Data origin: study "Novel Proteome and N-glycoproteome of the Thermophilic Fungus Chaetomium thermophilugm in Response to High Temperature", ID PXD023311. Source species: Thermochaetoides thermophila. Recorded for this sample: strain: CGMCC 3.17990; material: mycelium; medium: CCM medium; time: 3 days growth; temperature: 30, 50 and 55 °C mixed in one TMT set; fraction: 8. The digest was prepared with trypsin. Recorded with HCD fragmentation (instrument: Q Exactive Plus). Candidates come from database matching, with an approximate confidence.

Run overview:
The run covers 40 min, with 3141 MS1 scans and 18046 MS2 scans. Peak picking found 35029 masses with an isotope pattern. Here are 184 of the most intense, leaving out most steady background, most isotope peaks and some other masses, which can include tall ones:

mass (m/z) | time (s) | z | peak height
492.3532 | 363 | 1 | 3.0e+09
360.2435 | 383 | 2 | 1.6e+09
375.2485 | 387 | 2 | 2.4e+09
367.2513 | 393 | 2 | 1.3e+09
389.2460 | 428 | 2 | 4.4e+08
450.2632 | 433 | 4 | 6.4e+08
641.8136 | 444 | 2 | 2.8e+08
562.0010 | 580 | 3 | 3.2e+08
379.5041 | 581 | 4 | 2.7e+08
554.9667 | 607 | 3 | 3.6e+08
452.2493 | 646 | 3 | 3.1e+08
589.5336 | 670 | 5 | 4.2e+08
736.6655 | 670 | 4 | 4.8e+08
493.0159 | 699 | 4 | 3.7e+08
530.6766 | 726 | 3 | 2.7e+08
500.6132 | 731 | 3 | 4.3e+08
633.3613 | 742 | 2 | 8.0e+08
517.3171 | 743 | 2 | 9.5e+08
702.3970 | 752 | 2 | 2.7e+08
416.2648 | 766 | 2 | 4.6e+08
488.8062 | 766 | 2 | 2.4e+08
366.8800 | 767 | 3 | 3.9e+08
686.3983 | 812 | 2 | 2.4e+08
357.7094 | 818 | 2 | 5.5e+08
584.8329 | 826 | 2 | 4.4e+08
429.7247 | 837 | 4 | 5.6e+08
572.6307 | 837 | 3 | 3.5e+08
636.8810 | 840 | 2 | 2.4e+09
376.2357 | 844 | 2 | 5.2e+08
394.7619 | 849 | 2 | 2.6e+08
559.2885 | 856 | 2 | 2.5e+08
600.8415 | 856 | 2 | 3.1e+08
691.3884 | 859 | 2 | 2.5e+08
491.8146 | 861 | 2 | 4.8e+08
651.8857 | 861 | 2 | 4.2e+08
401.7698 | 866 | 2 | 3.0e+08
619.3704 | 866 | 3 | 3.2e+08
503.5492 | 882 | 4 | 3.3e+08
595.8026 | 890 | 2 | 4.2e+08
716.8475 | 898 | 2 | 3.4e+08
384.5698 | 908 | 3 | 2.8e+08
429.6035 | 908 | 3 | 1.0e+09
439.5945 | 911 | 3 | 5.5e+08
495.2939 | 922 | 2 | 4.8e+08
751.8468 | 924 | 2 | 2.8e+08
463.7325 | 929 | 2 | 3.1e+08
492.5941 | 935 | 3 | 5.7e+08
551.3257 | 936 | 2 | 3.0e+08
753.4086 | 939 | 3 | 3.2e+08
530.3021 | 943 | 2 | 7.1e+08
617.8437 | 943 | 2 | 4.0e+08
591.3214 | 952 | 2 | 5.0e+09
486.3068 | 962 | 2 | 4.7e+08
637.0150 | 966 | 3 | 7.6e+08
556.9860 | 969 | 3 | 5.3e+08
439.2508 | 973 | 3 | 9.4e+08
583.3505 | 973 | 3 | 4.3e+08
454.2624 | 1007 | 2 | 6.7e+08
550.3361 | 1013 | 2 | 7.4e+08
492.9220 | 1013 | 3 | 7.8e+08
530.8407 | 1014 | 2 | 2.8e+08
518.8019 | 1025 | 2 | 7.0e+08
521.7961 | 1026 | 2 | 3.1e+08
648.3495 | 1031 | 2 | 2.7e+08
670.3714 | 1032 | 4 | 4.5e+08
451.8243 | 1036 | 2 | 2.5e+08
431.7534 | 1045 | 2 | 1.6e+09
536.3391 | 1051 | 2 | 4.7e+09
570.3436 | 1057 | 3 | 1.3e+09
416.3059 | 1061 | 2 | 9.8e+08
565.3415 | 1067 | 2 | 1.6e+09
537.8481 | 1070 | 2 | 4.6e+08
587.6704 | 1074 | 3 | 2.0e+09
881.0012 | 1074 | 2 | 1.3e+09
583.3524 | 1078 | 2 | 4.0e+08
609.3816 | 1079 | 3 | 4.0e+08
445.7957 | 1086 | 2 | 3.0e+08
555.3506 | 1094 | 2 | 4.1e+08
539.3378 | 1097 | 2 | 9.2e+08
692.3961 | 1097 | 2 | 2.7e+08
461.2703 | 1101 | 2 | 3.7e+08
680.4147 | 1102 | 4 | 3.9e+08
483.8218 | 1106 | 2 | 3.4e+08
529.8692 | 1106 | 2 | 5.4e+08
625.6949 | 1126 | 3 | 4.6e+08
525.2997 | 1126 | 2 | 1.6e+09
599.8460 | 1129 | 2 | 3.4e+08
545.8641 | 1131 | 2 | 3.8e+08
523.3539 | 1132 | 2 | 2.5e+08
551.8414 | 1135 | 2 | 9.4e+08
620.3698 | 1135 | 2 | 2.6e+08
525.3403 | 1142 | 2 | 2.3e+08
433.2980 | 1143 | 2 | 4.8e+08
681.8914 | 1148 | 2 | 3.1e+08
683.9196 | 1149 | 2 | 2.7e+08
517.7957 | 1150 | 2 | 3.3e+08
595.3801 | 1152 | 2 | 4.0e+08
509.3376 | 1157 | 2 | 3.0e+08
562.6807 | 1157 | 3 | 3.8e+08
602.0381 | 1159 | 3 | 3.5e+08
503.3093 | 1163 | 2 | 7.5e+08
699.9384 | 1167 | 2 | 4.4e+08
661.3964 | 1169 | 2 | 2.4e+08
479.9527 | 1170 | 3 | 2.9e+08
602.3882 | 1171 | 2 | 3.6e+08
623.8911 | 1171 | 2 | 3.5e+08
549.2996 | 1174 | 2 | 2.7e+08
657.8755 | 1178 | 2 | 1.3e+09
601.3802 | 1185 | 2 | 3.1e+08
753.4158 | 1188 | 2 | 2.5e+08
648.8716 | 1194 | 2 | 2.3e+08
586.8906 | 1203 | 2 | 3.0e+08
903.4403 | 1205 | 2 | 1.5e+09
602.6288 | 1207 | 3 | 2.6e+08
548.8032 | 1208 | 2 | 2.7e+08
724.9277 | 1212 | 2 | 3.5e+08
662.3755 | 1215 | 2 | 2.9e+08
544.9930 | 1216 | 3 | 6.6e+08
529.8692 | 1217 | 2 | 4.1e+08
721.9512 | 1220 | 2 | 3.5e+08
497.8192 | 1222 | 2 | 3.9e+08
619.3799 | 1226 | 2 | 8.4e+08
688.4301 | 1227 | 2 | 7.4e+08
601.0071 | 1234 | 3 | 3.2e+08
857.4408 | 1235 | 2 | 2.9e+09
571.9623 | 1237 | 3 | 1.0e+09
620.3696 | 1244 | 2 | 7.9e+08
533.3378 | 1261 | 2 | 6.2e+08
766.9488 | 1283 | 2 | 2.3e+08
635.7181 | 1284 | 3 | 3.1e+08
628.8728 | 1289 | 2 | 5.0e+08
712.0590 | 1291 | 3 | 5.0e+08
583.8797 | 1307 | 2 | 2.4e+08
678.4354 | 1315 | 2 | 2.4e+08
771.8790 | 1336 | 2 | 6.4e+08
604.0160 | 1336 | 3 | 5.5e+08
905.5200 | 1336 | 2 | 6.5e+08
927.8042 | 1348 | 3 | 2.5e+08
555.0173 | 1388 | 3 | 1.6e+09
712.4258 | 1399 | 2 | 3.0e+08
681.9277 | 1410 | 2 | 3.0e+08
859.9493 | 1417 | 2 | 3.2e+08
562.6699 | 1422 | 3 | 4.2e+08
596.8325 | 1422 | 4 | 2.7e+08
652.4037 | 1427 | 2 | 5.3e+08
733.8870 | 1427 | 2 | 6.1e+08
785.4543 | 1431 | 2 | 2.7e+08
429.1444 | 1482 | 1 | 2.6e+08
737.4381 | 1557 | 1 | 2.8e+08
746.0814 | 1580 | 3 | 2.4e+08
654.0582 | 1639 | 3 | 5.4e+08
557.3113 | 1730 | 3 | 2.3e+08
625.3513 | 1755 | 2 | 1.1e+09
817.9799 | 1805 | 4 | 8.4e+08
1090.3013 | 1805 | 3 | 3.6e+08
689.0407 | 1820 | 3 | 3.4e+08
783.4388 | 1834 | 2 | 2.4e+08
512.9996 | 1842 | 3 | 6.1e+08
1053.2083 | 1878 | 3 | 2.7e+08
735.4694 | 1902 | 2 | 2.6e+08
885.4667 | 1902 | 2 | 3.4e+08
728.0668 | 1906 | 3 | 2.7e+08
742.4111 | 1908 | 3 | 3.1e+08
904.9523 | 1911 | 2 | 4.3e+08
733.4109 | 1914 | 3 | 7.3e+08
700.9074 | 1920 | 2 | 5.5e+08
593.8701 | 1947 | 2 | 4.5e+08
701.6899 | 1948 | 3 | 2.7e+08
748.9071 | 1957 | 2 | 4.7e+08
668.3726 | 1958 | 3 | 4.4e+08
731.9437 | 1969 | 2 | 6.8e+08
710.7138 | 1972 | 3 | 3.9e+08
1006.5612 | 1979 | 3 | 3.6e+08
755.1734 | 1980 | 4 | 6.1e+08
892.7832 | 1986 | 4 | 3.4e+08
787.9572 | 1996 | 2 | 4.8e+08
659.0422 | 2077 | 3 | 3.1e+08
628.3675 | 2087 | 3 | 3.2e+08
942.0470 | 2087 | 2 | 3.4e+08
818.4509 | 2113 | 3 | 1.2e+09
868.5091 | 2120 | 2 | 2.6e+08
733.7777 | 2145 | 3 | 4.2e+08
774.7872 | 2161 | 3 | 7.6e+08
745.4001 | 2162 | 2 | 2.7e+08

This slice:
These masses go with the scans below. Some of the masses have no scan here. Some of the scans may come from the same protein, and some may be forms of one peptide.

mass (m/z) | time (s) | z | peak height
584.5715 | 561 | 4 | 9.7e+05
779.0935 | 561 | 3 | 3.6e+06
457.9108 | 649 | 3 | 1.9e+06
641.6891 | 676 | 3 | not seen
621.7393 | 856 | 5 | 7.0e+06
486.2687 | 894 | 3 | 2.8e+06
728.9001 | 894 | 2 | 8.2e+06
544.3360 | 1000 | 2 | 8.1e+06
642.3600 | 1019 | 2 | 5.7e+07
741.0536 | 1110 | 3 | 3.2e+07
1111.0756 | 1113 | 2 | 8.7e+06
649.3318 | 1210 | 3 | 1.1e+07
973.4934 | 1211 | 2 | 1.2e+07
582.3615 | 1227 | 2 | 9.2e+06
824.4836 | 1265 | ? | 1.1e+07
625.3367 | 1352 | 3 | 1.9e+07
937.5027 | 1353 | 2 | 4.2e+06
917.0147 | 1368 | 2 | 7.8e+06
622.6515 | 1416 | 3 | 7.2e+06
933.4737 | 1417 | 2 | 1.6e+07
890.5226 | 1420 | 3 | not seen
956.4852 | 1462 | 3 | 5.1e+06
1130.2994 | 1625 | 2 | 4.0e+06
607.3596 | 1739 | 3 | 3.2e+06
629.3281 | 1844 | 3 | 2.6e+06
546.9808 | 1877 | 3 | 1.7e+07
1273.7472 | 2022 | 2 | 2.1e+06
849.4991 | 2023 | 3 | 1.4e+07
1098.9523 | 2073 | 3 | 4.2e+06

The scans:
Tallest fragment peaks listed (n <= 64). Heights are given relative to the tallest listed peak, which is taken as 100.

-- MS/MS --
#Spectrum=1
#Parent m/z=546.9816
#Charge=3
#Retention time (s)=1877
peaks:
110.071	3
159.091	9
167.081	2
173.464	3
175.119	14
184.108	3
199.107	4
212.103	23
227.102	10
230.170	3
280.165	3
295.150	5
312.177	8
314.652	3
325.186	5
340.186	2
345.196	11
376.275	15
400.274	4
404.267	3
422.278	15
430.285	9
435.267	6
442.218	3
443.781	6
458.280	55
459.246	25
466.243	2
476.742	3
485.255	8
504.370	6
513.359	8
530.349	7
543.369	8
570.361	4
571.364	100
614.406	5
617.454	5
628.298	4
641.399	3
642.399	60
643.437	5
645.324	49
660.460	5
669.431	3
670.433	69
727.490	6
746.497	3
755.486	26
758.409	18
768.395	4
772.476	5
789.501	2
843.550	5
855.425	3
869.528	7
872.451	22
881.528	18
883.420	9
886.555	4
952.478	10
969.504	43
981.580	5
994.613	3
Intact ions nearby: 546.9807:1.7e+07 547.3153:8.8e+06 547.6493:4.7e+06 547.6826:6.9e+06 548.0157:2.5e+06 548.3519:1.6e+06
ID: (+229.16)-DIIVPNIWFHR
Conf.: firm
Fragment ions: {"imm H": 110.071, "imm W": 159.091, "y1": 175.119, "int(PN-28)": 184.108, "int(PN)": 212.103, "tag ion": 230.170, "y2-17": 295.150, "y2": 312.177, "y4-17^2+": 314.652, "int(PNI)": 325.186, "b1": 345.196, "a2": 430.285, "y3-17": 442.218, "b2": 458.280, "y3": 459.246, "y7-17^2+": 476.742, "y7^2+": 485.255, "a3": 543.369, "b3": 571.364, "y4-17": 628.298, "y4": 645.324, "b4": 670.433, "y5": 758.409, "y6-17": 855.425, "y6": 872.451, "b6": 881.528, "y7-17": 952.478, "y7": 969.504, "b7": 994.613}

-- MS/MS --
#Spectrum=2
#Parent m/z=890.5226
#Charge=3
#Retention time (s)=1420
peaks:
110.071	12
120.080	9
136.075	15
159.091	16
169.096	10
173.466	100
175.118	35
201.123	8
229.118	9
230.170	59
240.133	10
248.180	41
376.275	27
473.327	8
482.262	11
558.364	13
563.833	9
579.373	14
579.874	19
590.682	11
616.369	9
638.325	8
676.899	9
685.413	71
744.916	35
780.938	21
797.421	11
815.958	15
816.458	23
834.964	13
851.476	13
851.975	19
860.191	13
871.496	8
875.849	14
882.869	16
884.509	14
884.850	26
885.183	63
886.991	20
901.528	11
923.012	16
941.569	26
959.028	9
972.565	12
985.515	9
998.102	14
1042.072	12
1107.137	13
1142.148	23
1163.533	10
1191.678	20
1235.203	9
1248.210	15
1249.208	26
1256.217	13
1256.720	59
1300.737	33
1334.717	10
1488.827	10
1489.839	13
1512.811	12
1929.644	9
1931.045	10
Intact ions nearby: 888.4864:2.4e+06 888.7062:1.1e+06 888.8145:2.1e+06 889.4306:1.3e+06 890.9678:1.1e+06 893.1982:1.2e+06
ID: (+229.16)-K(+229.16)LTAERPDTNLAIIC(+57.02)GAVIR
Conf.: firm
Fragment ions: {"y1": 175.118, "tag ion": 230.170, "b6^2+": 579.373, "b6^2+ M+1": 579.874, "b8-17^2+": 676.899, "b8^2+": 685.413, "y15^2+": 834.964, "precursor-18^3+": 884.509, "precursor-17^3+": 884.850, "precursor-17^3+ M+1": 885.183, "y8": 901.528, "b13^2+": 941.569, "y9": 972.565, "b14^2+": 998.102, "y19^2+": 1042.072, "b17^2+": 1142.148, "b18^2+": 1191.678, "y12": 1300.737, "y14": 1512.811}

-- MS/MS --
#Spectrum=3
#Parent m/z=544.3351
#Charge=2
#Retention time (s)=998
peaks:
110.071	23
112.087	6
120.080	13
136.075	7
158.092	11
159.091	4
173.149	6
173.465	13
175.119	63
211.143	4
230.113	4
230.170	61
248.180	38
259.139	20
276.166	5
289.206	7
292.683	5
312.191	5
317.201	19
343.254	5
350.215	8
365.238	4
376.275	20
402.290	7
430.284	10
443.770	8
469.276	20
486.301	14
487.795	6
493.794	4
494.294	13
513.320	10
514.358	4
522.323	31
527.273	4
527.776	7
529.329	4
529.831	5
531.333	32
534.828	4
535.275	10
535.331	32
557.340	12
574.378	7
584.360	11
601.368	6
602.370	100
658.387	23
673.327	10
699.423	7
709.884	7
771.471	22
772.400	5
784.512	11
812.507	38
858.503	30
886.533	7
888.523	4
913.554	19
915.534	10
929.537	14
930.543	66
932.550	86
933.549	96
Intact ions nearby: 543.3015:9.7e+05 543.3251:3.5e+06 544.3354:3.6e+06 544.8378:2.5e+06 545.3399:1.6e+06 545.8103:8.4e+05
ID: (+229.16)-SLTAPLTR
Conf.: firm
Fragment ions: {"imm R-17": 112.087, "y1-17": 158.092, "y1": 175.119, "int(PL)": 211.143, "tag ion": 230.170, "y2-17": 259.139, "y2": 276.166, "a1": 289.206, "int(PLT)": 312.191, "b1": 317.201, "a2": 402.290, "b2": 430.284, "y4-17": 469.276, "y4": 486.301, "b3-18": 513.320, "b3": 531.333, "precursor-18^2+": 535.331, "y5": 557.340, "a4": 574.378, "b4-18": 584.360, "b4": 602.370, "y6": 658.387, "b5": 699.423, "y7": 771.471, "a6": 784.512, "b6": 812.507, "b7": 913.554}

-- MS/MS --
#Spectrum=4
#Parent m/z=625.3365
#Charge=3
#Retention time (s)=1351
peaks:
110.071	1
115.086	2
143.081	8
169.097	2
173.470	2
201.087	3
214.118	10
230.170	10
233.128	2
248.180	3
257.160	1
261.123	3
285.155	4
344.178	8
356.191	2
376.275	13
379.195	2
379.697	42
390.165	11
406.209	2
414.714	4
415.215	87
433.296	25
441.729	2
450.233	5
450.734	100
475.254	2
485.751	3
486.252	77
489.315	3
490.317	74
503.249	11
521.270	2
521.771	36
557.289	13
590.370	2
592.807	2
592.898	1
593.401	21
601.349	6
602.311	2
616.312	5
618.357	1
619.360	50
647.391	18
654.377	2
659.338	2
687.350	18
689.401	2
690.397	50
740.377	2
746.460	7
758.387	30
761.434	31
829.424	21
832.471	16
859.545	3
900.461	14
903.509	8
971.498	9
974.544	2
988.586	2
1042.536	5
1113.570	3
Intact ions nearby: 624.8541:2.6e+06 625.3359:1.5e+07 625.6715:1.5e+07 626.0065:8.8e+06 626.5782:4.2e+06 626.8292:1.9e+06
ID: (+229.16)-AADEAAAAAAAAAEGGK(+229.16)
Conf.: firm
Fragment ions: {"int(AA-28)": 115.086, "int(AA)": 143.081, "int(EA)": 201.087, "int(AAA)": 214.118, "tag ion": 230.170, "int(AAAA)": 285.155, "y1": 376.275, "y2": 433.296, "y3": 490.317, "y4-18": 601.349, "b4": 616.312, "y4": 619.360, "b5": 687.350, "y5": 690.397, "b6-18": 740.377, "b6": 758.387, "y6": 761.434, "b7": 829.424, "y7": 832.471, "b8": 900.461, "y8": 903.509, "b9": 971.498, "y9": 974.544, "b10": 1042.536, "b11": 1113.570}

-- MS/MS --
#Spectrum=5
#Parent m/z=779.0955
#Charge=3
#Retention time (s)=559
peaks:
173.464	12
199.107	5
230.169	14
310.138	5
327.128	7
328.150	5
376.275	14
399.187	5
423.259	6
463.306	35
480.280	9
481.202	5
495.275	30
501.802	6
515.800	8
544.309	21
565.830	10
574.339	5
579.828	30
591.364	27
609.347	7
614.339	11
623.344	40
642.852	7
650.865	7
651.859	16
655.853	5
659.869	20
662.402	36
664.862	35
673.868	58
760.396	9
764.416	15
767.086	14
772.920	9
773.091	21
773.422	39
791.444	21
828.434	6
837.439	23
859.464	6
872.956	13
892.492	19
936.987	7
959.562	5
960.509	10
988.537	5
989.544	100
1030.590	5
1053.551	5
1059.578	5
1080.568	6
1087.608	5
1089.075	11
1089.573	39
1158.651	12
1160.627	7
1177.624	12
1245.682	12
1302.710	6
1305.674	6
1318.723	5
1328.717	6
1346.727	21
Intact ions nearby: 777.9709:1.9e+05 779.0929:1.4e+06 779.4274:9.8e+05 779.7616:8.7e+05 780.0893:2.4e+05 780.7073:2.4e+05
ID: (+229.16)-EK(+229.16)ENAGASTPTEAQSK(+229.16)
Conf.: firm
Fragment ions: {"int(TP)": 199.107, "tag ion": 230.169, "int(PTE-18)": 310.138, "int(PTE)": 328.150, "y1": 376.275, "int(PTEA)": 399.187, "b3^2+": 423.259, "y2": 463.306, "b4^2+": 480.280, "y7^2+": 495.275, "b5^2+": 515.800, "b6^2+": 544.309, "y3-17": 574.339, "b7^2+": 579.828, "y3": 591.364, "b8-18^2+": 614.339, "b8^2+": 623.344, "y4": 662.402, "b9-18^2+": 664.862, "b9^2+": 673.868, "b11^2+": 772.920, "precursor-18^3+": 773.091, "precursor-17^3+": 773.422, "y5": 791.444, "b12-18^2+": 828.434, "b12^2+": 837.439, "b13^2+": 872.956, "y6": 892.492, "b14^2+": 936.987, "b4": 959.562, "y7": 989.544, "b5": 1030.590, "b6": 1087.608, "b7": 1158.651, "y9": 1177.624, "b8": 1245.682, "y11": 1305.674, "b9-18": 1328.717, "b9": 1346.727}

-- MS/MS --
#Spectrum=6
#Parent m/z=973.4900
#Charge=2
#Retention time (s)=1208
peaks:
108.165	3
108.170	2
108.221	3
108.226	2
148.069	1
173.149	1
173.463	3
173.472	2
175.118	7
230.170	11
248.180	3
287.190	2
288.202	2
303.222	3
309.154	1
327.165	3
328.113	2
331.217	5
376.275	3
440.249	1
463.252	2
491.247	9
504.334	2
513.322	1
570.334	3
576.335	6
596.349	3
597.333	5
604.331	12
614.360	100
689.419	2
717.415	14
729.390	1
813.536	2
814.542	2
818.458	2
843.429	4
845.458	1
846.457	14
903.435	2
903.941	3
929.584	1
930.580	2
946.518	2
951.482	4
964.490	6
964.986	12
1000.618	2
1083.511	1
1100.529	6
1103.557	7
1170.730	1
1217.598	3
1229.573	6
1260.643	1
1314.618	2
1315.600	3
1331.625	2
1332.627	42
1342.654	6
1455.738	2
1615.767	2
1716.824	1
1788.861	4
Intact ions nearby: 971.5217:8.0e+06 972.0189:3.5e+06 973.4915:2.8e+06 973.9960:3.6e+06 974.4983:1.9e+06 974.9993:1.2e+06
ID: (+229.16)-TC(+57.02)LLEQENDPTQLR
Conf.: firm
Fragment ions: {"y1": 175.118, "tag ion": 230.170, "y2": 288.202, "a1": 303.222, "int(PTQ-18)": 309.154, "int(PTQ)": 327.165, "b1": 331.217, "int(PTQL)": 440.249, "a2": 463.252, "b2": 491.247, "a3": 576.335, "y5-18": 596.349, "y5-17": 597.333, "b3": 604.331, "y5": 614.360, "a4": 689.419, "b4": 717.415, "y6": 729.390, "a5": 818.458, "y7": 843.429, "b5": 846.457, "precursor-18^2+": 964.490, "precursor-17^2+": 964.986, "y9-17": 1083.511, "y9": 1100.529, "b7": 1103.557, "b8": 1217.598, "y10": 1229.573, "b9-18": 1314.618, "b9-17": 1315.600, "b9": 1332.627, "y11": 1342.654, "y12": 1455.738, "y13": 1615.767}

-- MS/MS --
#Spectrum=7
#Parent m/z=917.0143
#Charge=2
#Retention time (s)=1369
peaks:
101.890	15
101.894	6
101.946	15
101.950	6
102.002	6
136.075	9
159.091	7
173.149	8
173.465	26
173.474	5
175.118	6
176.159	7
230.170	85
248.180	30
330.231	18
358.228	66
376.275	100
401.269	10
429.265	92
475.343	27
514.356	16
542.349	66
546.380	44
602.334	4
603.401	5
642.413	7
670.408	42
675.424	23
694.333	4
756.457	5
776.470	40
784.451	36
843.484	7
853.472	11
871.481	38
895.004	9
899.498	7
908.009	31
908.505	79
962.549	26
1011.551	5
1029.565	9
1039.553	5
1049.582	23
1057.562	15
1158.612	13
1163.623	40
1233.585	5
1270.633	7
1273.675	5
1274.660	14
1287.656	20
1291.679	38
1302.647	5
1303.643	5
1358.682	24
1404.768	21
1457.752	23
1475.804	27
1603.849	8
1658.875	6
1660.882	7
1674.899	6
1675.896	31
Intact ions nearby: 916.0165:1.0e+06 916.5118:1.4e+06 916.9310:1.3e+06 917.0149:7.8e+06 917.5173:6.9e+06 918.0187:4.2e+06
ID: (+229.16)-QAIQNSWTEAVK(+229.16)
Conf.: firm
Fragment ions: {"imm W": 159.091, "tag ion": 230.170, "a1": 330.231, "b1": 358.228, "y1": 376.275, "a2": 401.269, "b2": 429.265, "y2": 475.343, "a3": 514.356, "b3": 542.349, "y3": 546.380, "a4": 642.413, "b4": 670.408, "y4": 675.424, "a5": 756.457, "y5": 776.470, "b5": 784.451, "a6": 843.484, "b6-18": 853.472, "b6": 871.481, "precursor-18^2+": 908.009, "precursor-17^2+": 908.505, "y6": 962.549, "a7": 1029.565, "b7-18": 1039.553, "y7": 1049.582, "b7": 1057.562, "b8": 1158.612, "y8": 1163.623, "b9-17": 1270.633, "y9-18": 1273.675, "y9-17": 1274.660, "b9": 1287.656, "y9": 1291.679, "b10": 1358.682, "y10": 1404.768, "b11": 1457.752, "y11": 1475.804}

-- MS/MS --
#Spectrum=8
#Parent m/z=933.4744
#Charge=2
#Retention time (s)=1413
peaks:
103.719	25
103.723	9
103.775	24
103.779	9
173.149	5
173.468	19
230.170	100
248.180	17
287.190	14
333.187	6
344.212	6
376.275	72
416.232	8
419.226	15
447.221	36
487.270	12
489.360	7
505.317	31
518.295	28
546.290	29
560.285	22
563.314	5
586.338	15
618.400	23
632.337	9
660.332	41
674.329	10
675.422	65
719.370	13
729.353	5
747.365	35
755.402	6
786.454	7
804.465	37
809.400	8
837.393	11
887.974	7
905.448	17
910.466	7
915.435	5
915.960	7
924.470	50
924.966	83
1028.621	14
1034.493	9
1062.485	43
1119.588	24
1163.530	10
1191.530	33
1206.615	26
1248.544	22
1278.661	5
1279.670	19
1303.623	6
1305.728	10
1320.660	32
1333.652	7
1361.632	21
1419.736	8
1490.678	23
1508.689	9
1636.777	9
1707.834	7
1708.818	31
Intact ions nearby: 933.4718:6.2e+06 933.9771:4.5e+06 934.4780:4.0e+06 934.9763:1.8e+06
ID: (+229.16)-GC(+57.02)VNSWEEGLEK(+229.16)
Conf.: firm
Fragment ions: {"tag ion": 230.170, "b1": 287.190, "y1": 376.275, "a2": 419.226, "b2": 447.221, "y2": 505.317, "a3": 518.295, "b3": 546.290, "y3": 618.400, "a4": 632.337, "b4": 660.332, "y4": 675.422, "a5": 719.370, "b5-18": 729.353, "b5": 747.365, "y5-18": 786.454, "y5": 804.465, "b6-18": 915.435, "precursor-18^2+": 924.470, "precursor-17^2+": 924.966, "a7": 1034.493, "b7": 1062.485, "y7": 1119.588, "a8": 1163.530, "b8": 1191.530, "y8": 1206.615, "b9": 1248.544, "y9-17": 1303.623, "y9": 1320.660, "b10": 1361.632, "y10": 1419.736, "b11": 1490.678}

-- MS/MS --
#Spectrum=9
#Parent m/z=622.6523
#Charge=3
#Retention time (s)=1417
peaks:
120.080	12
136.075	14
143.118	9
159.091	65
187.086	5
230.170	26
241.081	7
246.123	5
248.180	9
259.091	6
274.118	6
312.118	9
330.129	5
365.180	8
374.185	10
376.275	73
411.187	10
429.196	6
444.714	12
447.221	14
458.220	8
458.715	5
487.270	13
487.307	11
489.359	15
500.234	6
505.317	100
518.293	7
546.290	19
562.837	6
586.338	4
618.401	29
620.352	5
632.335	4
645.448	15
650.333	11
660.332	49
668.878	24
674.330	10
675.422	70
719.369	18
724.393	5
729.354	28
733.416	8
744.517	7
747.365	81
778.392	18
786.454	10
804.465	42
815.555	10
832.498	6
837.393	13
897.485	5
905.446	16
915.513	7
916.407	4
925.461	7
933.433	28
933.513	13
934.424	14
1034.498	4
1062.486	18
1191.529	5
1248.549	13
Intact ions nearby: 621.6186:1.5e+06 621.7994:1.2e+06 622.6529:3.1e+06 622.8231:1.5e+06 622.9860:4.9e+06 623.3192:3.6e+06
The same neutral mass as scan 8, at another charge and at about the same time. The peaks in common include scan 8's b7, b8, b9, y1, y2, y3, y4 and y5.
ID: (+229.16)-GC(+57.02)VNSWEEGLEK(+229.16)
Conf.: firm
Fragment ions: {"imm W": 159.091, "tag ion": 230.170, "int(EE-18)": 241.081, "int(SW-28)": 246.123, "int(EE)": 259.091, "int(SW)": 274.118, "y1": 376.275, "int(EEGL)": 429.196, "b2": 447.221, "y2-18": 487.307, "y2": 505.317, "a3": 518.293, "b3": 546.290, "y3": 618.401, "a4": 632.335, "b4": 660.332, "y4": 675.422, "a5": 719.369, "b5-18": 729.354, "b5": 747.365, "y5-18": 786.454, "y5": 804.465, "y6": 933.513, "b7": 1062.486, "b8": 1191.529, "b9": 1248.549}
Probable second peptide in the scan: (+229.16)-GEAYQFVEPDDEFK(+229.16)K(+229.16)/4 at m/z 623.08, with b3 487.270, b4 650.333, b5 778.392, b6 925.461

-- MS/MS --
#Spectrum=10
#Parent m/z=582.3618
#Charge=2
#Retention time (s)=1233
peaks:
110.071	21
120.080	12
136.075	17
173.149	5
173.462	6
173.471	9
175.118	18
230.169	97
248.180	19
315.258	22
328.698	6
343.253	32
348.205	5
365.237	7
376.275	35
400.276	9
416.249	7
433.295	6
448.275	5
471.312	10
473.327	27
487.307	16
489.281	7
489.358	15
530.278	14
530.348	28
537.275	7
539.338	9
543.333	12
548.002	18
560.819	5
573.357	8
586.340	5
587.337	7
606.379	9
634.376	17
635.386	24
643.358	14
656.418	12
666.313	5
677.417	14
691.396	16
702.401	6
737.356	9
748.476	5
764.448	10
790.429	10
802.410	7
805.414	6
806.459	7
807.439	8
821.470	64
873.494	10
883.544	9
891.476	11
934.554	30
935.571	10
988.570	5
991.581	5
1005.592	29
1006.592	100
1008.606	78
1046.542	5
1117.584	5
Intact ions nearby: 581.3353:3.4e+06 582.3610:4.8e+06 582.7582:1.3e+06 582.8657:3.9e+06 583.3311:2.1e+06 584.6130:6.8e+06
ID: (+229.16)-IGSFGPK(+229.16)
Conf.: firm
Fragment ions: {"imm F": 120.080, "tag ion": 230.169, "a1": 315.258, "b1": 343.253, "y1": 376.275, "b2": 400.276, "y2": 473.327, "b3": 487.307, "y3": 530.348, "precursor-18^2+": 573.357, "a4": 606.379, "b4": 634.376, "y4": 677.417, "b5": 691.396, "y5": 764.448, "y6": 821.470}
Probable second peptide in the scan: (+229.16)-QGDLFTVR/2 at m/z 582.83, with y1 175.118, b3 530.278, y5 635.386, b4 643.358, b5 790.429, y7 807.439, b6 891.476

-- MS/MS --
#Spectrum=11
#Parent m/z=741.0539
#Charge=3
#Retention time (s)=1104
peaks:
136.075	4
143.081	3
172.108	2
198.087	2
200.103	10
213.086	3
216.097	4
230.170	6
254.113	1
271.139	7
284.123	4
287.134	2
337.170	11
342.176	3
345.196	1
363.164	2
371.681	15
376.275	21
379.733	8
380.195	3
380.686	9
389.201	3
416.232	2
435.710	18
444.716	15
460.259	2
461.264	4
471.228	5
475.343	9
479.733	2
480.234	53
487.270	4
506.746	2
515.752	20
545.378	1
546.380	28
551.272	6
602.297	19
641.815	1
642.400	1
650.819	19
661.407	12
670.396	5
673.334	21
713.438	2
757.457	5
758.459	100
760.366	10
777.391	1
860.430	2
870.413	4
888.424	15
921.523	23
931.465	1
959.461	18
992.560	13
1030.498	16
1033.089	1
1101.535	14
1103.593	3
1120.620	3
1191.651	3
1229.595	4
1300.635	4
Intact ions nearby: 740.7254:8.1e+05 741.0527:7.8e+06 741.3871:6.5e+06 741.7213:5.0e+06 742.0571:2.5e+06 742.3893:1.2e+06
ID: (+229.16)-DAADASQAAAQAYPDAVK(+229.16)
Conf.: firm
Fragment ions: {"imm Y": 136.075, "int(AA)": 143.081, "int(QA-28)": 172.108, "int(SQ-18)": 198.087, "int(QA)": 200.103, "int(PD)": 213.086, "int(SQ)": 216.097, "tag ion": 230.170, "int(QAA)": 271.139, "int(PDA)": 284.123, "int(ASQ)": 287.134, "int(QAAA)": 342.176, "b1": 345.196, "int(QAY)": 363.164, "y1": 376.275, "y5^2+": 379.733, "b2": 416.232, "y6^2+": 461.264, "y2": 475.343, "b3": 487.270, "y3": 546.380, "b4": 602.297, "y4": 661.407, "b5": 673.334, "y5": 758.459, "b6": 760.366, "a7": 860.430, "b7-18": 870.413, "b7": 888.424, "y6": 921.523, "a8": 931.465, "b8": 959.461, "y7": 992.560, "b9": 1030.498, "b10": 1101.535, "y8-17": 1103.593, "y8": 1120.620, "y9": 1191.651, "b11": 1229.595, "b12": 1300.635}

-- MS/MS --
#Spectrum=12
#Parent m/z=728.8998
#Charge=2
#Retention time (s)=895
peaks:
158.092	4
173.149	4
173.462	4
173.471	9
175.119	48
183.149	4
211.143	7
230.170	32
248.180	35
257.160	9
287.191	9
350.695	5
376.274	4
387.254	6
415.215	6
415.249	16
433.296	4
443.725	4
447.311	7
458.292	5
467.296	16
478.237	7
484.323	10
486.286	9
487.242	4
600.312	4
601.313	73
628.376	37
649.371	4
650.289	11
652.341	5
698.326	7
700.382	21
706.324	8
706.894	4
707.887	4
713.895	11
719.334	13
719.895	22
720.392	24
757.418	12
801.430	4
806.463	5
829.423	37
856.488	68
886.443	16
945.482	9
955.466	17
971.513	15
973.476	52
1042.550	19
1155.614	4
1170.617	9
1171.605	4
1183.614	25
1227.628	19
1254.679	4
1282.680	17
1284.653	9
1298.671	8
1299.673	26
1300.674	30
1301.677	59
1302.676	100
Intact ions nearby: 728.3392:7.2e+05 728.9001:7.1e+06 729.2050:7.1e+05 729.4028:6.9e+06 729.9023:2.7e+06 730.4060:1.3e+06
ID: (+229.16)-GQADVEGSPLVR
Conf.: firm
Fragment ions: {"y1-17": 158.092, "y1": 175.119, "int(PL-28)": 183.149, "int(PL)": 211.143, "tag ion": 230.170, "y2-17": 257.160, "b1": 287.191, "a2": 387.254, "b2": 415.249, "a3": 458.292, "y4-17": 467.296, "y4": 484.323, "b3": 486.286, "b4": 601.313, "y6": 628.376, "b5": 700.382, "precursor-18^2+": 719.895, "precursor-17^2+": 720.392, "y7": 757.418, "a6": 801.430, "b6": 829.423, "y8": 856.488, "b7": 886.443, "a8": 945.482, "b8-18": 955.466, "y9": 971.513, "b8": 973.476, "y10": 1042.550, "a10": 1155.614, "y11": 1170.617, "b10": 1183.614, "a11": 1254.679, "b11": 1282.680}

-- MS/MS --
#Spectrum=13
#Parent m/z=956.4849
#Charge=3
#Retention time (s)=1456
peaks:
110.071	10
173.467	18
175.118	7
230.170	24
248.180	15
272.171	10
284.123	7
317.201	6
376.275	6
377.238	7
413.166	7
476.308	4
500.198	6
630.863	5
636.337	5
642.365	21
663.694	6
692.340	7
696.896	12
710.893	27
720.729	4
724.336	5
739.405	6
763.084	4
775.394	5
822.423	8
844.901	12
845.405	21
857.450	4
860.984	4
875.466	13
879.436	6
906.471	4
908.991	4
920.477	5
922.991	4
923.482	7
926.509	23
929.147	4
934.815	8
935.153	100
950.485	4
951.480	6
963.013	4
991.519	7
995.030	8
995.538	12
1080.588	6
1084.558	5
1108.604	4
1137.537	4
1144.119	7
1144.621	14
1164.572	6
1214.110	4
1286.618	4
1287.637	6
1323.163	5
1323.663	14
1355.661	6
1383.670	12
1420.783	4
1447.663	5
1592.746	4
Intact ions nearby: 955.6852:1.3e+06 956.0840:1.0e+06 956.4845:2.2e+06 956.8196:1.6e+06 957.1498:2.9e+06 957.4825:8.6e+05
ID: (+229.16)-FVC(+57.02)WGPSK(+229.16)PPTEM(+15.99)TLTEQER
Conf.: good
Fragment ions: {"y1": 175.118, "tag ion": 230.170, "b1": 377.238, "b2": 476.308, "b3": 636.337, "y12-64^2+": 692.340, "b8^2+": 710.893, "y12^2+": 724.336, "y6": 775.394, "b4": 822.423, "b5": 879.436, "b12^2+": 922.991, "precursor-64^3+": 935.153, "precursor-18^3+": 950.485, "y11-64": 1286.618, "y12-64": 1383.670, "b8": 1420.783, "y12": 1447.663}

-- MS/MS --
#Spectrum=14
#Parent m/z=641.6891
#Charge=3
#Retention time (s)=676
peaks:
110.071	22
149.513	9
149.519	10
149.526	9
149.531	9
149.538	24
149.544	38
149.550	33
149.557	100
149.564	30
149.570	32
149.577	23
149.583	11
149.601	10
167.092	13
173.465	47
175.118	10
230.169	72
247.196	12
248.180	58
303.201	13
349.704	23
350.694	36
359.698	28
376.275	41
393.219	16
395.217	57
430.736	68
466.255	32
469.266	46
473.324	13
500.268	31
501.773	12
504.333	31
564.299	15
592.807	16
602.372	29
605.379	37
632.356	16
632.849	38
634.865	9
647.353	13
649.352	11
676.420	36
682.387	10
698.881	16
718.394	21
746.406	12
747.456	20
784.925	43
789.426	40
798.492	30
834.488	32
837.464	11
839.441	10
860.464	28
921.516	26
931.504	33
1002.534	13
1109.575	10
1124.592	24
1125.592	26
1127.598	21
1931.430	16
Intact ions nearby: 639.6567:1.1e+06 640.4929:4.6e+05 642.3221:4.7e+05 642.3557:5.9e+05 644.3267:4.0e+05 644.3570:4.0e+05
ID: (+229.16)-STQTAAAAASSAATQK(+229.16)
Conf.: firm
Fragment ions: {"tag ion": 230.169, "y1": 376.275, "y2": 504.333, "y3": 605.379, "b4": 647.353, "y4": 676.420, "b5": 718.394, "y5": 747.456, "b6": 789.426, "y6": 834.488, "b7": 860.464, "y7": 921.516, "b8": 931.504, "b9": 1002.534}

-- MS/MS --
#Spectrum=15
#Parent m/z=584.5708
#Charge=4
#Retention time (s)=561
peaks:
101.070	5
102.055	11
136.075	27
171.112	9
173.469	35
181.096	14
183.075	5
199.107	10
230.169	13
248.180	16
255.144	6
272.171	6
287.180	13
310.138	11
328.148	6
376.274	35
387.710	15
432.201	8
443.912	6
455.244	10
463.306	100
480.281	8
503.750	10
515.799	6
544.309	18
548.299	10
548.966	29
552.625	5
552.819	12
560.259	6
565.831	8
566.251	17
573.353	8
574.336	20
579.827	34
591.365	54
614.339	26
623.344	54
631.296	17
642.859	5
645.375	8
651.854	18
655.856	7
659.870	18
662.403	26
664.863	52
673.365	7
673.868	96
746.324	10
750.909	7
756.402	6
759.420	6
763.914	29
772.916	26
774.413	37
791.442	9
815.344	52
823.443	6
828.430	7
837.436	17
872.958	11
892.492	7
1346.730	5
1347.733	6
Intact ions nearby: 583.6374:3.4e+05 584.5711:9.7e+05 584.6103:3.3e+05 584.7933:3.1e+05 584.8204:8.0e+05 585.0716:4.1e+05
Same neutral mass as scan 5, in a different charge state and at about the same time. Shared peaks include that scan's b12^2+, b13^2+, y1, y2, y3, y4, y5 and y6.
ID: (+229.16)-EK(+229.16)ENAGASTPTEAQSK(+229.16)
Conf.: firm
Fragment ions: {"imm Q": 101.070, "imm E": 102.055, "int(TP-28)": 171.112, "int(TP-18)": 181.096, "int(TP)": 199.107, "tag ion": 230.169, "y3-18^2+": 287.180, "int(PTE-18)": 310.138, "int(PTE)": 328.148, "y1": 376.274, "y5-17^2+": 387.710, "y2": 463.306, "b4^2+": 480.281, "b5^2+": 515.799, "b6^2+": 544.309, "y3-18": 573.353, "y3-17": 574.336, "b7^2+": 579.827, "y3": 591.365, "b8-18^2+": 614.339, "b8^2+": 623.344, "y4-17": 645.375, "y4": 662.403, "b9-18^2+": 664.863, "b9^2+": 673.868, "b11-18^2+": 763.914, "b11^2+": 772.916, "y5-17": 774.413, "y5": 791.442, "b12-18^2+": 828.430, "b12^2+": 837.436, "b13^2+": 872.958, "y6": 892.492, "b9": 1346.730, "b9 M+1": 1347.733}

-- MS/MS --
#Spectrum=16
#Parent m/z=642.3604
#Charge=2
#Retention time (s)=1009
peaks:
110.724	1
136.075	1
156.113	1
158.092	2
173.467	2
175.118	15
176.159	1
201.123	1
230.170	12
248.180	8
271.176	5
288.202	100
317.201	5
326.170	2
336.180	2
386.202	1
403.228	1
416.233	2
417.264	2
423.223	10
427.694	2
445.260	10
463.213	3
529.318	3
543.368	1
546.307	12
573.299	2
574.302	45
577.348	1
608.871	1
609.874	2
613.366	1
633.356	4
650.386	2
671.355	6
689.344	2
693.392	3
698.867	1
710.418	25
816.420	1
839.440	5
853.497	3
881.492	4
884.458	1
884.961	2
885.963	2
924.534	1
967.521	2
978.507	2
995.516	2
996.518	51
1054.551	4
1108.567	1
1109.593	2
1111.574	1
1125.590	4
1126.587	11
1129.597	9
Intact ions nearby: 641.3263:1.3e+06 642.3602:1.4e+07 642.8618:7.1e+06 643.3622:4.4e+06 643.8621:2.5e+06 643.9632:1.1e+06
ID: (+229.16)-SQEPPLDLR
Conf.: firm
Fragment ions: {"y1-17": 158.092, "y1": 175.118, "tag ion": 230.170, "y2-17": 271.176, "y2": 288.202, "b1": 317.201, "int(PLD)": 326.170, "y3-17": 386.202, "y3": 403.228, "a2": 417.264, "int(PPLD)": 423.223, "b2": 445.260, "a3": 546.307, "b3": 574.302, "y5": 613.366, "precursor-18^2+": 633.356, "b4": 671.355, "y6-17": 693.392, "y6": 710.418, "a6": 853.497, "b6": 881.492, "y8": 967.521, "b7-18": 978.507, "b7": 996.518, "b8": 1109.593}

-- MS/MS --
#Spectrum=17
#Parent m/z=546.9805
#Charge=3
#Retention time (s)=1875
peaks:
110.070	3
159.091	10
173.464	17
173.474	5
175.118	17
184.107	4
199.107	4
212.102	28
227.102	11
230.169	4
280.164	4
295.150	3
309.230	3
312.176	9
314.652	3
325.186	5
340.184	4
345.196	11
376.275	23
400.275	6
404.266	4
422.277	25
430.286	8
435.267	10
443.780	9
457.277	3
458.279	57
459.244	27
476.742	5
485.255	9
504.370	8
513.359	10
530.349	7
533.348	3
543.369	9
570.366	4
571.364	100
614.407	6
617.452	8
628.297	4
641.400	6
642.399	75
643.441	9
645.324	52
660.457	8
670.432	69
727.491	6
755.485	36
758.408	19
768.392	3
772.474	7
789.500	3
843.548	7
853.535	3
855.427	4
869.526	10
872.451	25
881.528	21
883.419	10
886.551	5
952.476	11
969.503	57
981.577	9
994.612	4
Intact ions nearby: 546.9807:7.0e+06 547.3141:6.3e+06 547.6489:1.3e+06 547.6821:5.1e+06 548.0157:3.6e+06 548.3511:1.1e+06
The same precursor as scan 1 and at about the same time. The peaks in common include scan 1's y1, y2, y3, y4, y5, y6, y7 and y7^2+.
ID: (+229.16)-DIIVPNIWFHR
Conf.: firm
Fragment ions: {"imm H": 110.070, "imm W": 159.091, "y1": 175.118, "int(PN-28)": 184.107, "int(PN)": 212.102, "tag ion": 230.169, "y2-17": 295.150, "y2": 312.176, "y4-17^2+": 314.652, "int(PNI)": 325.186, "b1": 345.196, "a2": 430.286, "b2": 458.279, "y3": 459.244, "y7-17^2+": 476.742, "y7^2+": 485.255, "a3": 543.369, "b3": 571.364, "y4-17": 628.297, "y4": 645.324, "b4": 670.432, "y5": 758.408, "a6": 853.535, "y6-17": 855.427, "y6": 872.451, "b6": 881.528, "y7-17": 952.476, "y7": 969.503, "b7": 994.612}

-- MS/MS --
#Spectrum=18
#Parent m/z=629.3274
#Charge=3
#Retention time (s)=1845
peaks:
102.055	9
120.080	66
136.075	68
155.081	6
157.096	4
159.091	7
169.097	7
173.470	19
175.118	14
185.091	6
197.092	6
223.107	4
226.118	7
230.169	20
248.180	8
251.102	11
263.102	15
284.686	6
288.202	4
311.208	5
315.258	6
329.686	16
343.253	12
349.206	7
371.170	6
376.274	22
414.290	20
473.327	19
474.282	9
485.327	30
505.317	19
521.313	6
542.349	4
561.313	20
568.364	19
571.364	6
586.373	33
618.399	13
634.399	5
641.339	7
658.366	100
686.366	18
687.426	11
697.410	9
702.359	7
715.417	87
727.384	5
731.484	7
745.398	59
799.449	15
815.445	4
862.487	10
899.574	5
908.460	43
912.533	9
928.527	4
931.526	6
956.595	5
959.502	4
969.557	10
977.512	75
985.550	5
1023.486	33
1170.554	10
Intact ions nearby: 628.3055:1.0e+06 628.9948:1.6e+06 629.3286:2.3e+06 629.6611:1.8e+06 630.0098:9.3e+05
ID: (+229.16)-IAATEFDYSPSWIR with an M+1 precursor
Conf.: firm
Fragment ions: {"imm E": 102.055, "imm F": 120.080, "imm Y": 136.075, "int(SP-28)": 157.096, "imm W": 159.091, "y1": 175.118, "int(SP)": 185.091, "int(YS-28)": 223.107, "tag ion": 230.169, "int(YS)": 251.102, "int(FD)": 263.102, "y2": 288.202, "a1": 315.258, "y5^2+": 329.686, "b1": 343.253, "int(PSW)": 371.170, "b2": 414.290, "y3": 474.282, "b3": 485.327, "y4": 561.313, "b4-18": 568.364, "b4": 586.373, "y5-17": 641.339, "y5": 658.366, "a5": 687.426, "b5-18": 697.410, "b5": 715.417, "y6-18": 727.384, "y6": 745.398, "b6": 862.487, "y7": 908.460, "b7-18": 959.502, "b7": 977.512, "y8": 1023.486, "y9": 1170.554}

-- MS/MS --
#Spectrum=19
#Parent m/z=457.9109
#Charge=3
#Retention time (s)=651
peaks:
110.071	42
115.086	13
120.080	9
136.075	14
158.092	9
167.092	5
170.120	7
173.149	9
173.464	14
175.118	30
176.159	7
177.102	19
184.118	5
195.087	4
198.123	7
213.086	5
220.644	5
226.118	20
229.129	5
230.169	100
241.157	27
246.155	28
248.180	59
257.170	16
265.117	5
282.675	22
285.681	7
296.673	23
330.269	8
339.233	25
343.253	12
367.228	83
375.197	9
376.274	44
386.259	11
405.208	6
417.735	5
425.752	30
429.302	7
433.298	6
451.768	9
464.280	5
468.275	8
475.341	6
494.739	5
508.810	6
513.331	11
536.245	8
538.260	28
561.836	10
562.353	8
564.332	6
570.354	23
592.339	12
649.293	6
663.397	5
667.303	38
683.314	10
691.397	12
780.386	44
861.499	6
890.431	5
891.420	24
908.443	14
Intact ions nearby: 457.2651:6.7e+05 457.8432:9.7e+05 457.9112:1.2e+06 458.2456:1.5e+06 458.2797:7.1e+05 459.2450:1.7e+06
ID: (+229.16)-HPQLEYEAR
Conf.: firm
Fragment ions: {"imm H": 110.071, "imm Y": 136.075, "y1-17": 158.092, "y1": 175.118, "b1^2+": 184.118, "int(PQ-28)": 198.123, "int(PQ)": 226.118, "y2-17": 229.129, "tag ion": 230.169, "y2": 246.155, "b3^2+": 296.673, "a1": 339.233, "b1": 367.228, "y3": 375.197, "b5^2+": 417.735, "b2": 464.280, "y8-17^2+": 494.739, "y4": 538.260, "b3": 592.339, "y5-18": 649.293, "y5": 667.303, "y6": 780.386, "y7-18": 890.431, "y7-17": 891.420, "y7": 908.443}

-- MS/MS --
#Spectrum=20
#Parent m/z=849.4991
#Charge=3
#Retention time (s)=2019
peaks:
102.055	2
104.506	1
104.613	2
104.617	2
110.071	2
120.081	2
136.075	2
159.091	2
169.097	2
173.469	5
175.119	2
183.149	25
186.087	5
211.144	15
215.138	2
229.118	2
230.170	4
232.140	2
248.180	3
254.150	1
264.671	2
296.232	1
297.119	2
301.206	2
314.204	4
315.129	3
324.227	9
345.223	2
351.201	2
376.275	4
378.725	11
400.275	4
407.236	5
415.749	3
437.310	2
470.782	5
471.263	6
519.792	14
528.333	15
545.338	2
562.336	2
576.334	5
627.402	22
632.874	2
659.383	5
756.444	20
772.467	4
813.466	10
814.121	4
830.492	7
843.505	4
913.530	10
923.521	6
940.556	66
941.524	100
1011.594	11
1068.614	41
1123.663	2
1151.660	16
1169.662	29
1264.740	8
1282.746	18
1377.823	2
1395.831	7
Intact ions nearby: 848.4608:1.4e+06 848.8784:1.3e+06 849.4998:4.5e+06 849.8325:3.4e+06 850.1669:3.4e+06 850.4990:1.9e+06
ID: (+229.16)-AVQVEGQPIILTGAPALNSLLGR
Conf.: firm
Fragment ions: {"imm E": 102.055, "int(AP)": 169.097, "y1": 175.119, "int(PI-28)": 183.149, "int(GQ)": 186.087, "int(PI)": 211.144, "int(LT)": 215.138, "int(VE)": 229.118, "tag ion": 230.170, "y2": 232.140, "int(EGQ-18)": 297.119, "b1": 301.206, "int(SLL)": 314.204, "int(EGQ)": 315.129, "int(PII)": 324.227, "y3": 345.223, "b2": 400.275, "int(PIIL)": 437.310, "y9^2+": 470.782, "b3": 528.333, "y5": 545.338, "y12-18^2+": 576.334, "b4": 627.402, "y13-18^2+": 632.874, "y6": 659.383, "b5": 756.444, "y7": 772.467, "b6": 813.466, "y8": 843.505, "a7": 913.530, "b7-18": 923.521, "y9": 940.556, "b7": 941.524, "y10": 1011.594, "y11": 1068.614, "a9": 1123.663, "b9": 1151.660, "y12": 1169.662, "b10": 1264.740, "y13": 1282.746, "b11": 1377.823, "y14": 1395.831}

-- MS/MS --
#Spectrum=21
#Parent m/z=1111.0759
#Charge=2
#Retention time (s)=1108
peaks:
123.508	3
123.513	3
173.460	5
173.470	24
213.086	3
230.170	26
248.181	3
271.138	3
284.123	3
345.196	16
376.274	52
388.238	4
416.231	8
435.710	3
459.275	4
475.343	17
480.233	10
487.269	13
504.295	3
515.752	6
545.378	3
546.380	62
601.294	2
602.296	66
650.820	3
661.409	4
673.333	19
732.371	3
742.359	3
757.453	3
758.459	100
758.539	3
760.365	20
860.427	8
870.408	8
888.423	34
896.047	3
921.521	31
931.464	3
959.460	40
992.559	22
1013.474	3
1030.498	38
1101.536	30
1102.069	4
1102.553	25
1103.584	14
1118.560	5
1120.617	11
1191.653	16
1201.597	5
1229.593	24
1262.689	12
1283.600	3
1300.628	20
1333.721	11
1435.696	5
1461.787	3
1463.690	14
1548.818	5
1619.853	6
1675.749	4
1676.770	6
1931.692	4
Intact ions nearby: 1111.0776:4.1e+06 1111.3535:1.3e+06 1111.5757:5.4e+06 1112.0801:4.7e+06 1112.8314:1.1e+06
Same neutral mass as scan 11, in a different charge state and at about the same time. Recurring here: scan 11's y2, y3, y4, y5, y6, y7, y8 and y9.
ID: (+229.16)-DAADASQAAAQAYPDAVK(+229.16)
Conf.: firm
Fragment ions: {"int(PD)": 213.086, "tag ion": 230.170, "int(QAA)": 271.138, "int(PDA)": 284.123, "b1": 345.196, "y1": 376.274, "a2": 388.238, "b2": 416.231, "a3": 459.275, "y2": 475.343, "b3": 487.269, "y3": 546.380, "b4": 602.296, "y4": 661.409, "b5": 673.333, "a6": 732.371, "b6-18": 742.359, "y5": 758.459, "b6": 760.365, "a7": 860.427, "b7-18": 870.408, "b7": 888.423, "y6": 921.521, "a8": 931.464, "b8": 959.460, "y7": 992.559, "b9-17": 1013.474, "b9": 1030.498, "b10": 1101.536, "precursor-18^2+": 1102.069, "precursor-17^2+": 1102.553, "y8-17": 1103.584, "y8": 1120.617, "y9": 1191.653, "a11": 1201.597, "b11": 1229.593, "y10": 1262.689, "b12-17": 1283.600, "b12": 1300.628, "y11": 1333.721, "a13": 1435.696, "y12": 1461.787, "b13": 1463.690, "y13": 1548.818, "y14": 1619.853}

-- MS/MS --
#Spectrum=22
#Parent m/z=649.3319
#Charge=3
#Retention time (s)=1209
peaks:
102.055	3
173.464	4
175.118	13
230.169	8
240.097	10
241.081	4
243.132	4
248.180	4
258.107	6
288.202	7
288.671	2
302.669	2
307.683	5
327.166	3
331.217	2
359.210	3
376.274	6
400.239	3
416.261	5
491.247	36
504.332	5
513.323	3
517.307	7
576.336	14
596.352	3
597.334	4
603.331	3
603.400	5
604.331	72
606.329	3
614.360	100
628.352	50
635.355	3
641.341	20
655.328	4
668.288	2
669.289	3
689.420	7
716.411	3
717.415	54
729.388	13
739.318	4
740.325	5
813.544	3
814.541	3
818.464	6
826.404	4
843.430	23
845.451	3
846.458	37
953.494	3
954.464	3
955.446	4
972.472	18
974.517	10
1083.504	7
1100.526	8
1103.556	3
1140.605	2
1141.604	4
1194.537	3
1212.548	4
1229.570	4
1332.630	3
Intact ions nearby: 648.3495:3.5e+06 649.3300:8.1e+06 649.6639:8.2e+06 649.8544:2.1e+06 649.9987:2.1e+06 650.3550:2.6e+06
Same neutral mass as scan 6, in a different charge state and at about the same time. Shared peaks include that scan's b9, y1, y2, y5, y6, y7, y9 and y10.
ID: (+229.16)-TC(+57.02)LLEQENDPTQLR
Conf.: firm
Fragment ions: {"imm E": 102.055, "y1": 175.118, "tag ion": 230.169, "int(EQ-18)": 240.097, "int(LE)": 243.132, "int(EQ)": 258.107, "y2": 288.202, "y5^2+": 307.683, "int(PTQ)": 327.166, "b1": 331.217, "y3": 416.261, "b2": 491.247, "y4": 517.307, "a3": 576.336, "y5-18": 596.352, "y5-17": 597.334, "b3": 604.331, "y5": 614.360, "a4": 689.420, "b4": 717.415, "y6": 729.388, "a5": 818.464, "y7-17": 826.404, "y7": 843.430, "b5": 846.458, "y8-18": 954.464, "y8-17": 955.446, "y8": 972.472, "b6": 974.517, "y9-17": 1083.504, "y9": 1100.526, "b7": 1103.556, "y10-17": 1212.548, "y10": 1229.570, "b9": 1332.630}

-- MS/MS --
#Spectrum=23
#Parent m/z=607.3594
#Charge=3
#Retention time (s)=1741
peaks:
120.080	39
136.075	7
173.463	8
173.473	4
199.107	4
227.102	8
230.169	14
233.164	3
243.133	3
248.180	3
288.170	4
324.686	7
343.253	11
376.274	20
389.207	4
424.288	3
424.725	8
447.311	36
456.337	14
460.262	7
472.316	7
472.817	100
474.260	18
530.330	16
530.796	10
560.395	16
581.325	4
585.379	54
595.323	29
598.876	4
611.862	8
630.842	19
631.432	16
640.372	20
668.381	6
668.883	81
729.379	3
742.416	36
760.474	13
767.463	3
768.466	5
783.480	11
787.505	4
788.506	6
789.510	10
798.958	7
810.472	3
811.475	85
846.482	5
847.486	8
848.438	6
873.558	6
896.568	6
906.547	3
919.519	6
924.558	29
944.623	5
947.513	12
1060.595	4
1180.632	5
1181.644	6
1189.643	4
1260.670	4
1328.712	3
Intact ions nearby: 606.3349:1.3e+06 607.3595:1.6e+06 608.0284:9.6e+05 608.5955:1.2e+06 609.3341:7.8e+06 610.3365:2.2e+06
ID: (+229.16)-RFDEAVLEAIAK(+229.16)
Conf.: firm
Fragment ions: {"imm F": 120.080, "tag ion": 230.169, "b3^2+": 324.686, "y1": 376.274, "b4^2+": 389.207, "b5^2+": 424.725, "y2": 447.311, "b6^2+": 474.260, "b7^2+": 530.796, "y3": 560.395, "b8^2+": 595.323, "b9^2+": 630.842, "y4": 631.432, "y5": 760.474, "b5": 848.438, "y6": 873.558, "a6": 919.519, "b6": 947.513, "b7": 1060.595, "b8": 1189.643, "b9": 1260.670}

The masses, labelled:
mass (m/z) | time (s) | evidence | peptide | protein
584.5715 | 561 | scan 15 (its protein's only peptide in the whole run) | (+229.16)-EK(+229.16)ENAGASTPTEAQSK(+229.16) | Uncharacterized protein (G0S6V0) (rests on one peptide)
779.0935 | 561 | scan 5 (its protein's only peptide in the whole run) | (+229.16)-EK(+229.16)ENAGASTPTEAQSK(+229.16) | Uncharacterized protein (G0S6V0) (rests on one peptide)
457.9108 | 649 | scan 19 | (+229.16)-HPQLEYEAR | non-specific serine/threonine protein kinase (G0RZX2)
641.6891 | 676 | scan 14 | (+229.16)-STQTAAAAASSAATQK(+229.16) | Cytochrome oxidase c assembly-domain-containing protein (G0S990)
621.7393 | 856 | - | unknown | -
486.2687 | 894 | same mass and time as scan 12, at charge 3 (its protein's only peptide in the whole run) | (+229.16)-GQADVEGSPLVR | D-arabinose 1-dehydrogenase [NAD(P)+]-like protein (G0S9N3) (rests on one peptide)
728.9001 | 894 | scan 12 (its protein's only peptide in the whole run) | (+229.16)-GQADVEGSPLVR | D-arabinose 1-dehydrogenase [NAD(P)+]-like protein (G0S9N3) (rests on one peptide)
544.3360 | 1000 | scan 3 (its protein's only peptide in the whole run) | (+229.16)-SLTAPLTR | Putative rho1 guanine nucleotide exchange factor (G0S1F9) (rests on one peptide)
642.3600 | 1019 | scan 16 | (+229.16)-SQEPPLDLR | non-specific serine/threonine protein kinase (G0RZX2)
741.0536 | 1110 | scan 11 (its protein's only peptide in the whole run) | (+229.16)-DAADASQAAAQAYPDAVK(+229.16) | Uncharacterized protein (G0S669) (rests on one peptide)
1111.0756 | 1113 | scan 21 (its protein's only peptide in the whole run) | (+229.16)-DAADASQAAAQAYPDAVK(+229.16) | Uncharacterized protein (G0S669) (rests on one peptide)
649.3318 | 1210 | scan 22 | (+229.16)-TC(+57.02)LLEQENDPTQLR | Acetyl-CoA carboxylase-like protein (G0S3L5)
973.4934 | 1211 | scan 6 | (+229.16)-TC(+57.02)LLEQENDPTQLR | Acetyl-CoA carboxylase-like protein (G0S3L5)
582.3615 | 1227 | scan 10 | (+229.16)-IGSFGPK(+229.16) | Acetyl-CoA carboxylase-like protein (G0S3L5)
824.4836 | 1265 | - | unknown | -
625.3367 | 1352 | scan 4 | (+229.16)-AADEAAAAAAAAAEGGK(+229.16) | Cytochrome oxidase c assembly-domain-containing protein (G0S990)
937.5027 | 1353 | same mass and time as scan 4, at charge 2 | (+229.16)-AADEAAAAAAAAAEGGK(+229.16) | Cytochrome oxidase c assembly-domain-containing protein (G0S990)
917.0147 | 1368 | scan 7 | (+229.16)-QAIQNSWTEAVK(+229.16) | Acetyl-CoA carboxylase-like protein (G0S3L5)
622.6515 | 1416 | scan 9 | (+229.16)-GC(+57.02)VNSWEEGLEK(+229.16) | Acetyl-CoA carboxylase-like protein (G0S3L5)
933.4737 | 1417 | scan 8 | (+229.16)-GC(+57.02)VNSWEEGLEK(+229.16) | Acetyl-CoA carboxylase-like protein (G0S3L5)
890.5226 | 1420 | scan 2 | (+229.16)-K(+229.16)LTAERPDTNLAIIC(+57.02)GAVIR | Acetyl-CoA carboxylase-like protein (G0S3L5)
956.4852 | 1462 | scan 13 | (+229.16)-FVC(+57.02)WGPSK(+229.16)PPTEM(+15.99)TLTEQER | Uncharacterized protein (G0SEF4)
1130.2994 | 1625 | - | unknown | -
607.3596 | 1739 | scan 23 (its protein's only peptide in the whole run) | (+229.16)-RFDEAVLEAIAK(+229.16) | Isocitrate lyase (G0SE42) (rests on one peptide)
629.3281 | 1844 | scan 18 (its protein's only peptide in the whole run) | (+229.16)-IAATEFDYSPSWIR with an M+1 precursor | D-arabinose 1-dehydrogenase [NAD(P)+]-like protein (G0S9N3) (rests on one peptide)
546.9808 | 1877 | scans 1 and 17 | (+229.16)-DIIVPNIWFHR | Uncharacterized protein (G0SEF4)
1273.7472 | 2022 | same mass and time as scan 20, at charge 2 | (+229.16)-AVQVEGQPIILTGAPALNSLLGR | Acetyl-CoA carboxylase-like protein (G0S3L5)
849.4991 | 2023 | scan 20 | (+229.16)-AVQVEGQPIILTGAPALNSLLGR | Acetyl-CoA carboxylase-like protein (G0S3L5)
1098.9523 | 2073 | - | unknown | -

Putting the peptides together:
- Scans 1, 13 and 17: 2 peptides of Uncharacterized protein (CTHT_0063550, G0SEF4, Chaetomium thermophilum). These scans cover residues 59-78 and 263-273 of its 392 residues.
- Scans 2, 6, 7, 8, 9, 10, 20 and 22: 6 peptides of Acetyl-CoA carboxylase-like protein (CTHT_0021690, G0S3L5, Chaetomium thermophilum). These scans cover residues 228-239, 567-586, 689-702, 1555-1566, 1638-1644 and 1786-1808 of its 2297 residues.
- Scans 4 and 14: 2 peptides of Cytochrome oxidase c assembly-domain-containing protein (CTHT_0044980, G0S990, Chaetomium thermophilum). These scans cover residues 214-229 and 335-351 of its 360 residues.
- Scans 12 and 18: 2 peptides of D-arabinose 1-dehydrogenase [NAD(P)+]-like protein (CTHT_0046510, G0S9N3, Chaetomium thermophilum). These scans cover residues 108-121 and 224-235 of its 438 residues.
- Scans 16 and 19: 2 peptides of non-specific serine/threonine protein kinase (CTHT_0007940, G0RZX2, Chaetomium thermophilum). These scans cover residues 7-15 and 57-65 of its 389 residues.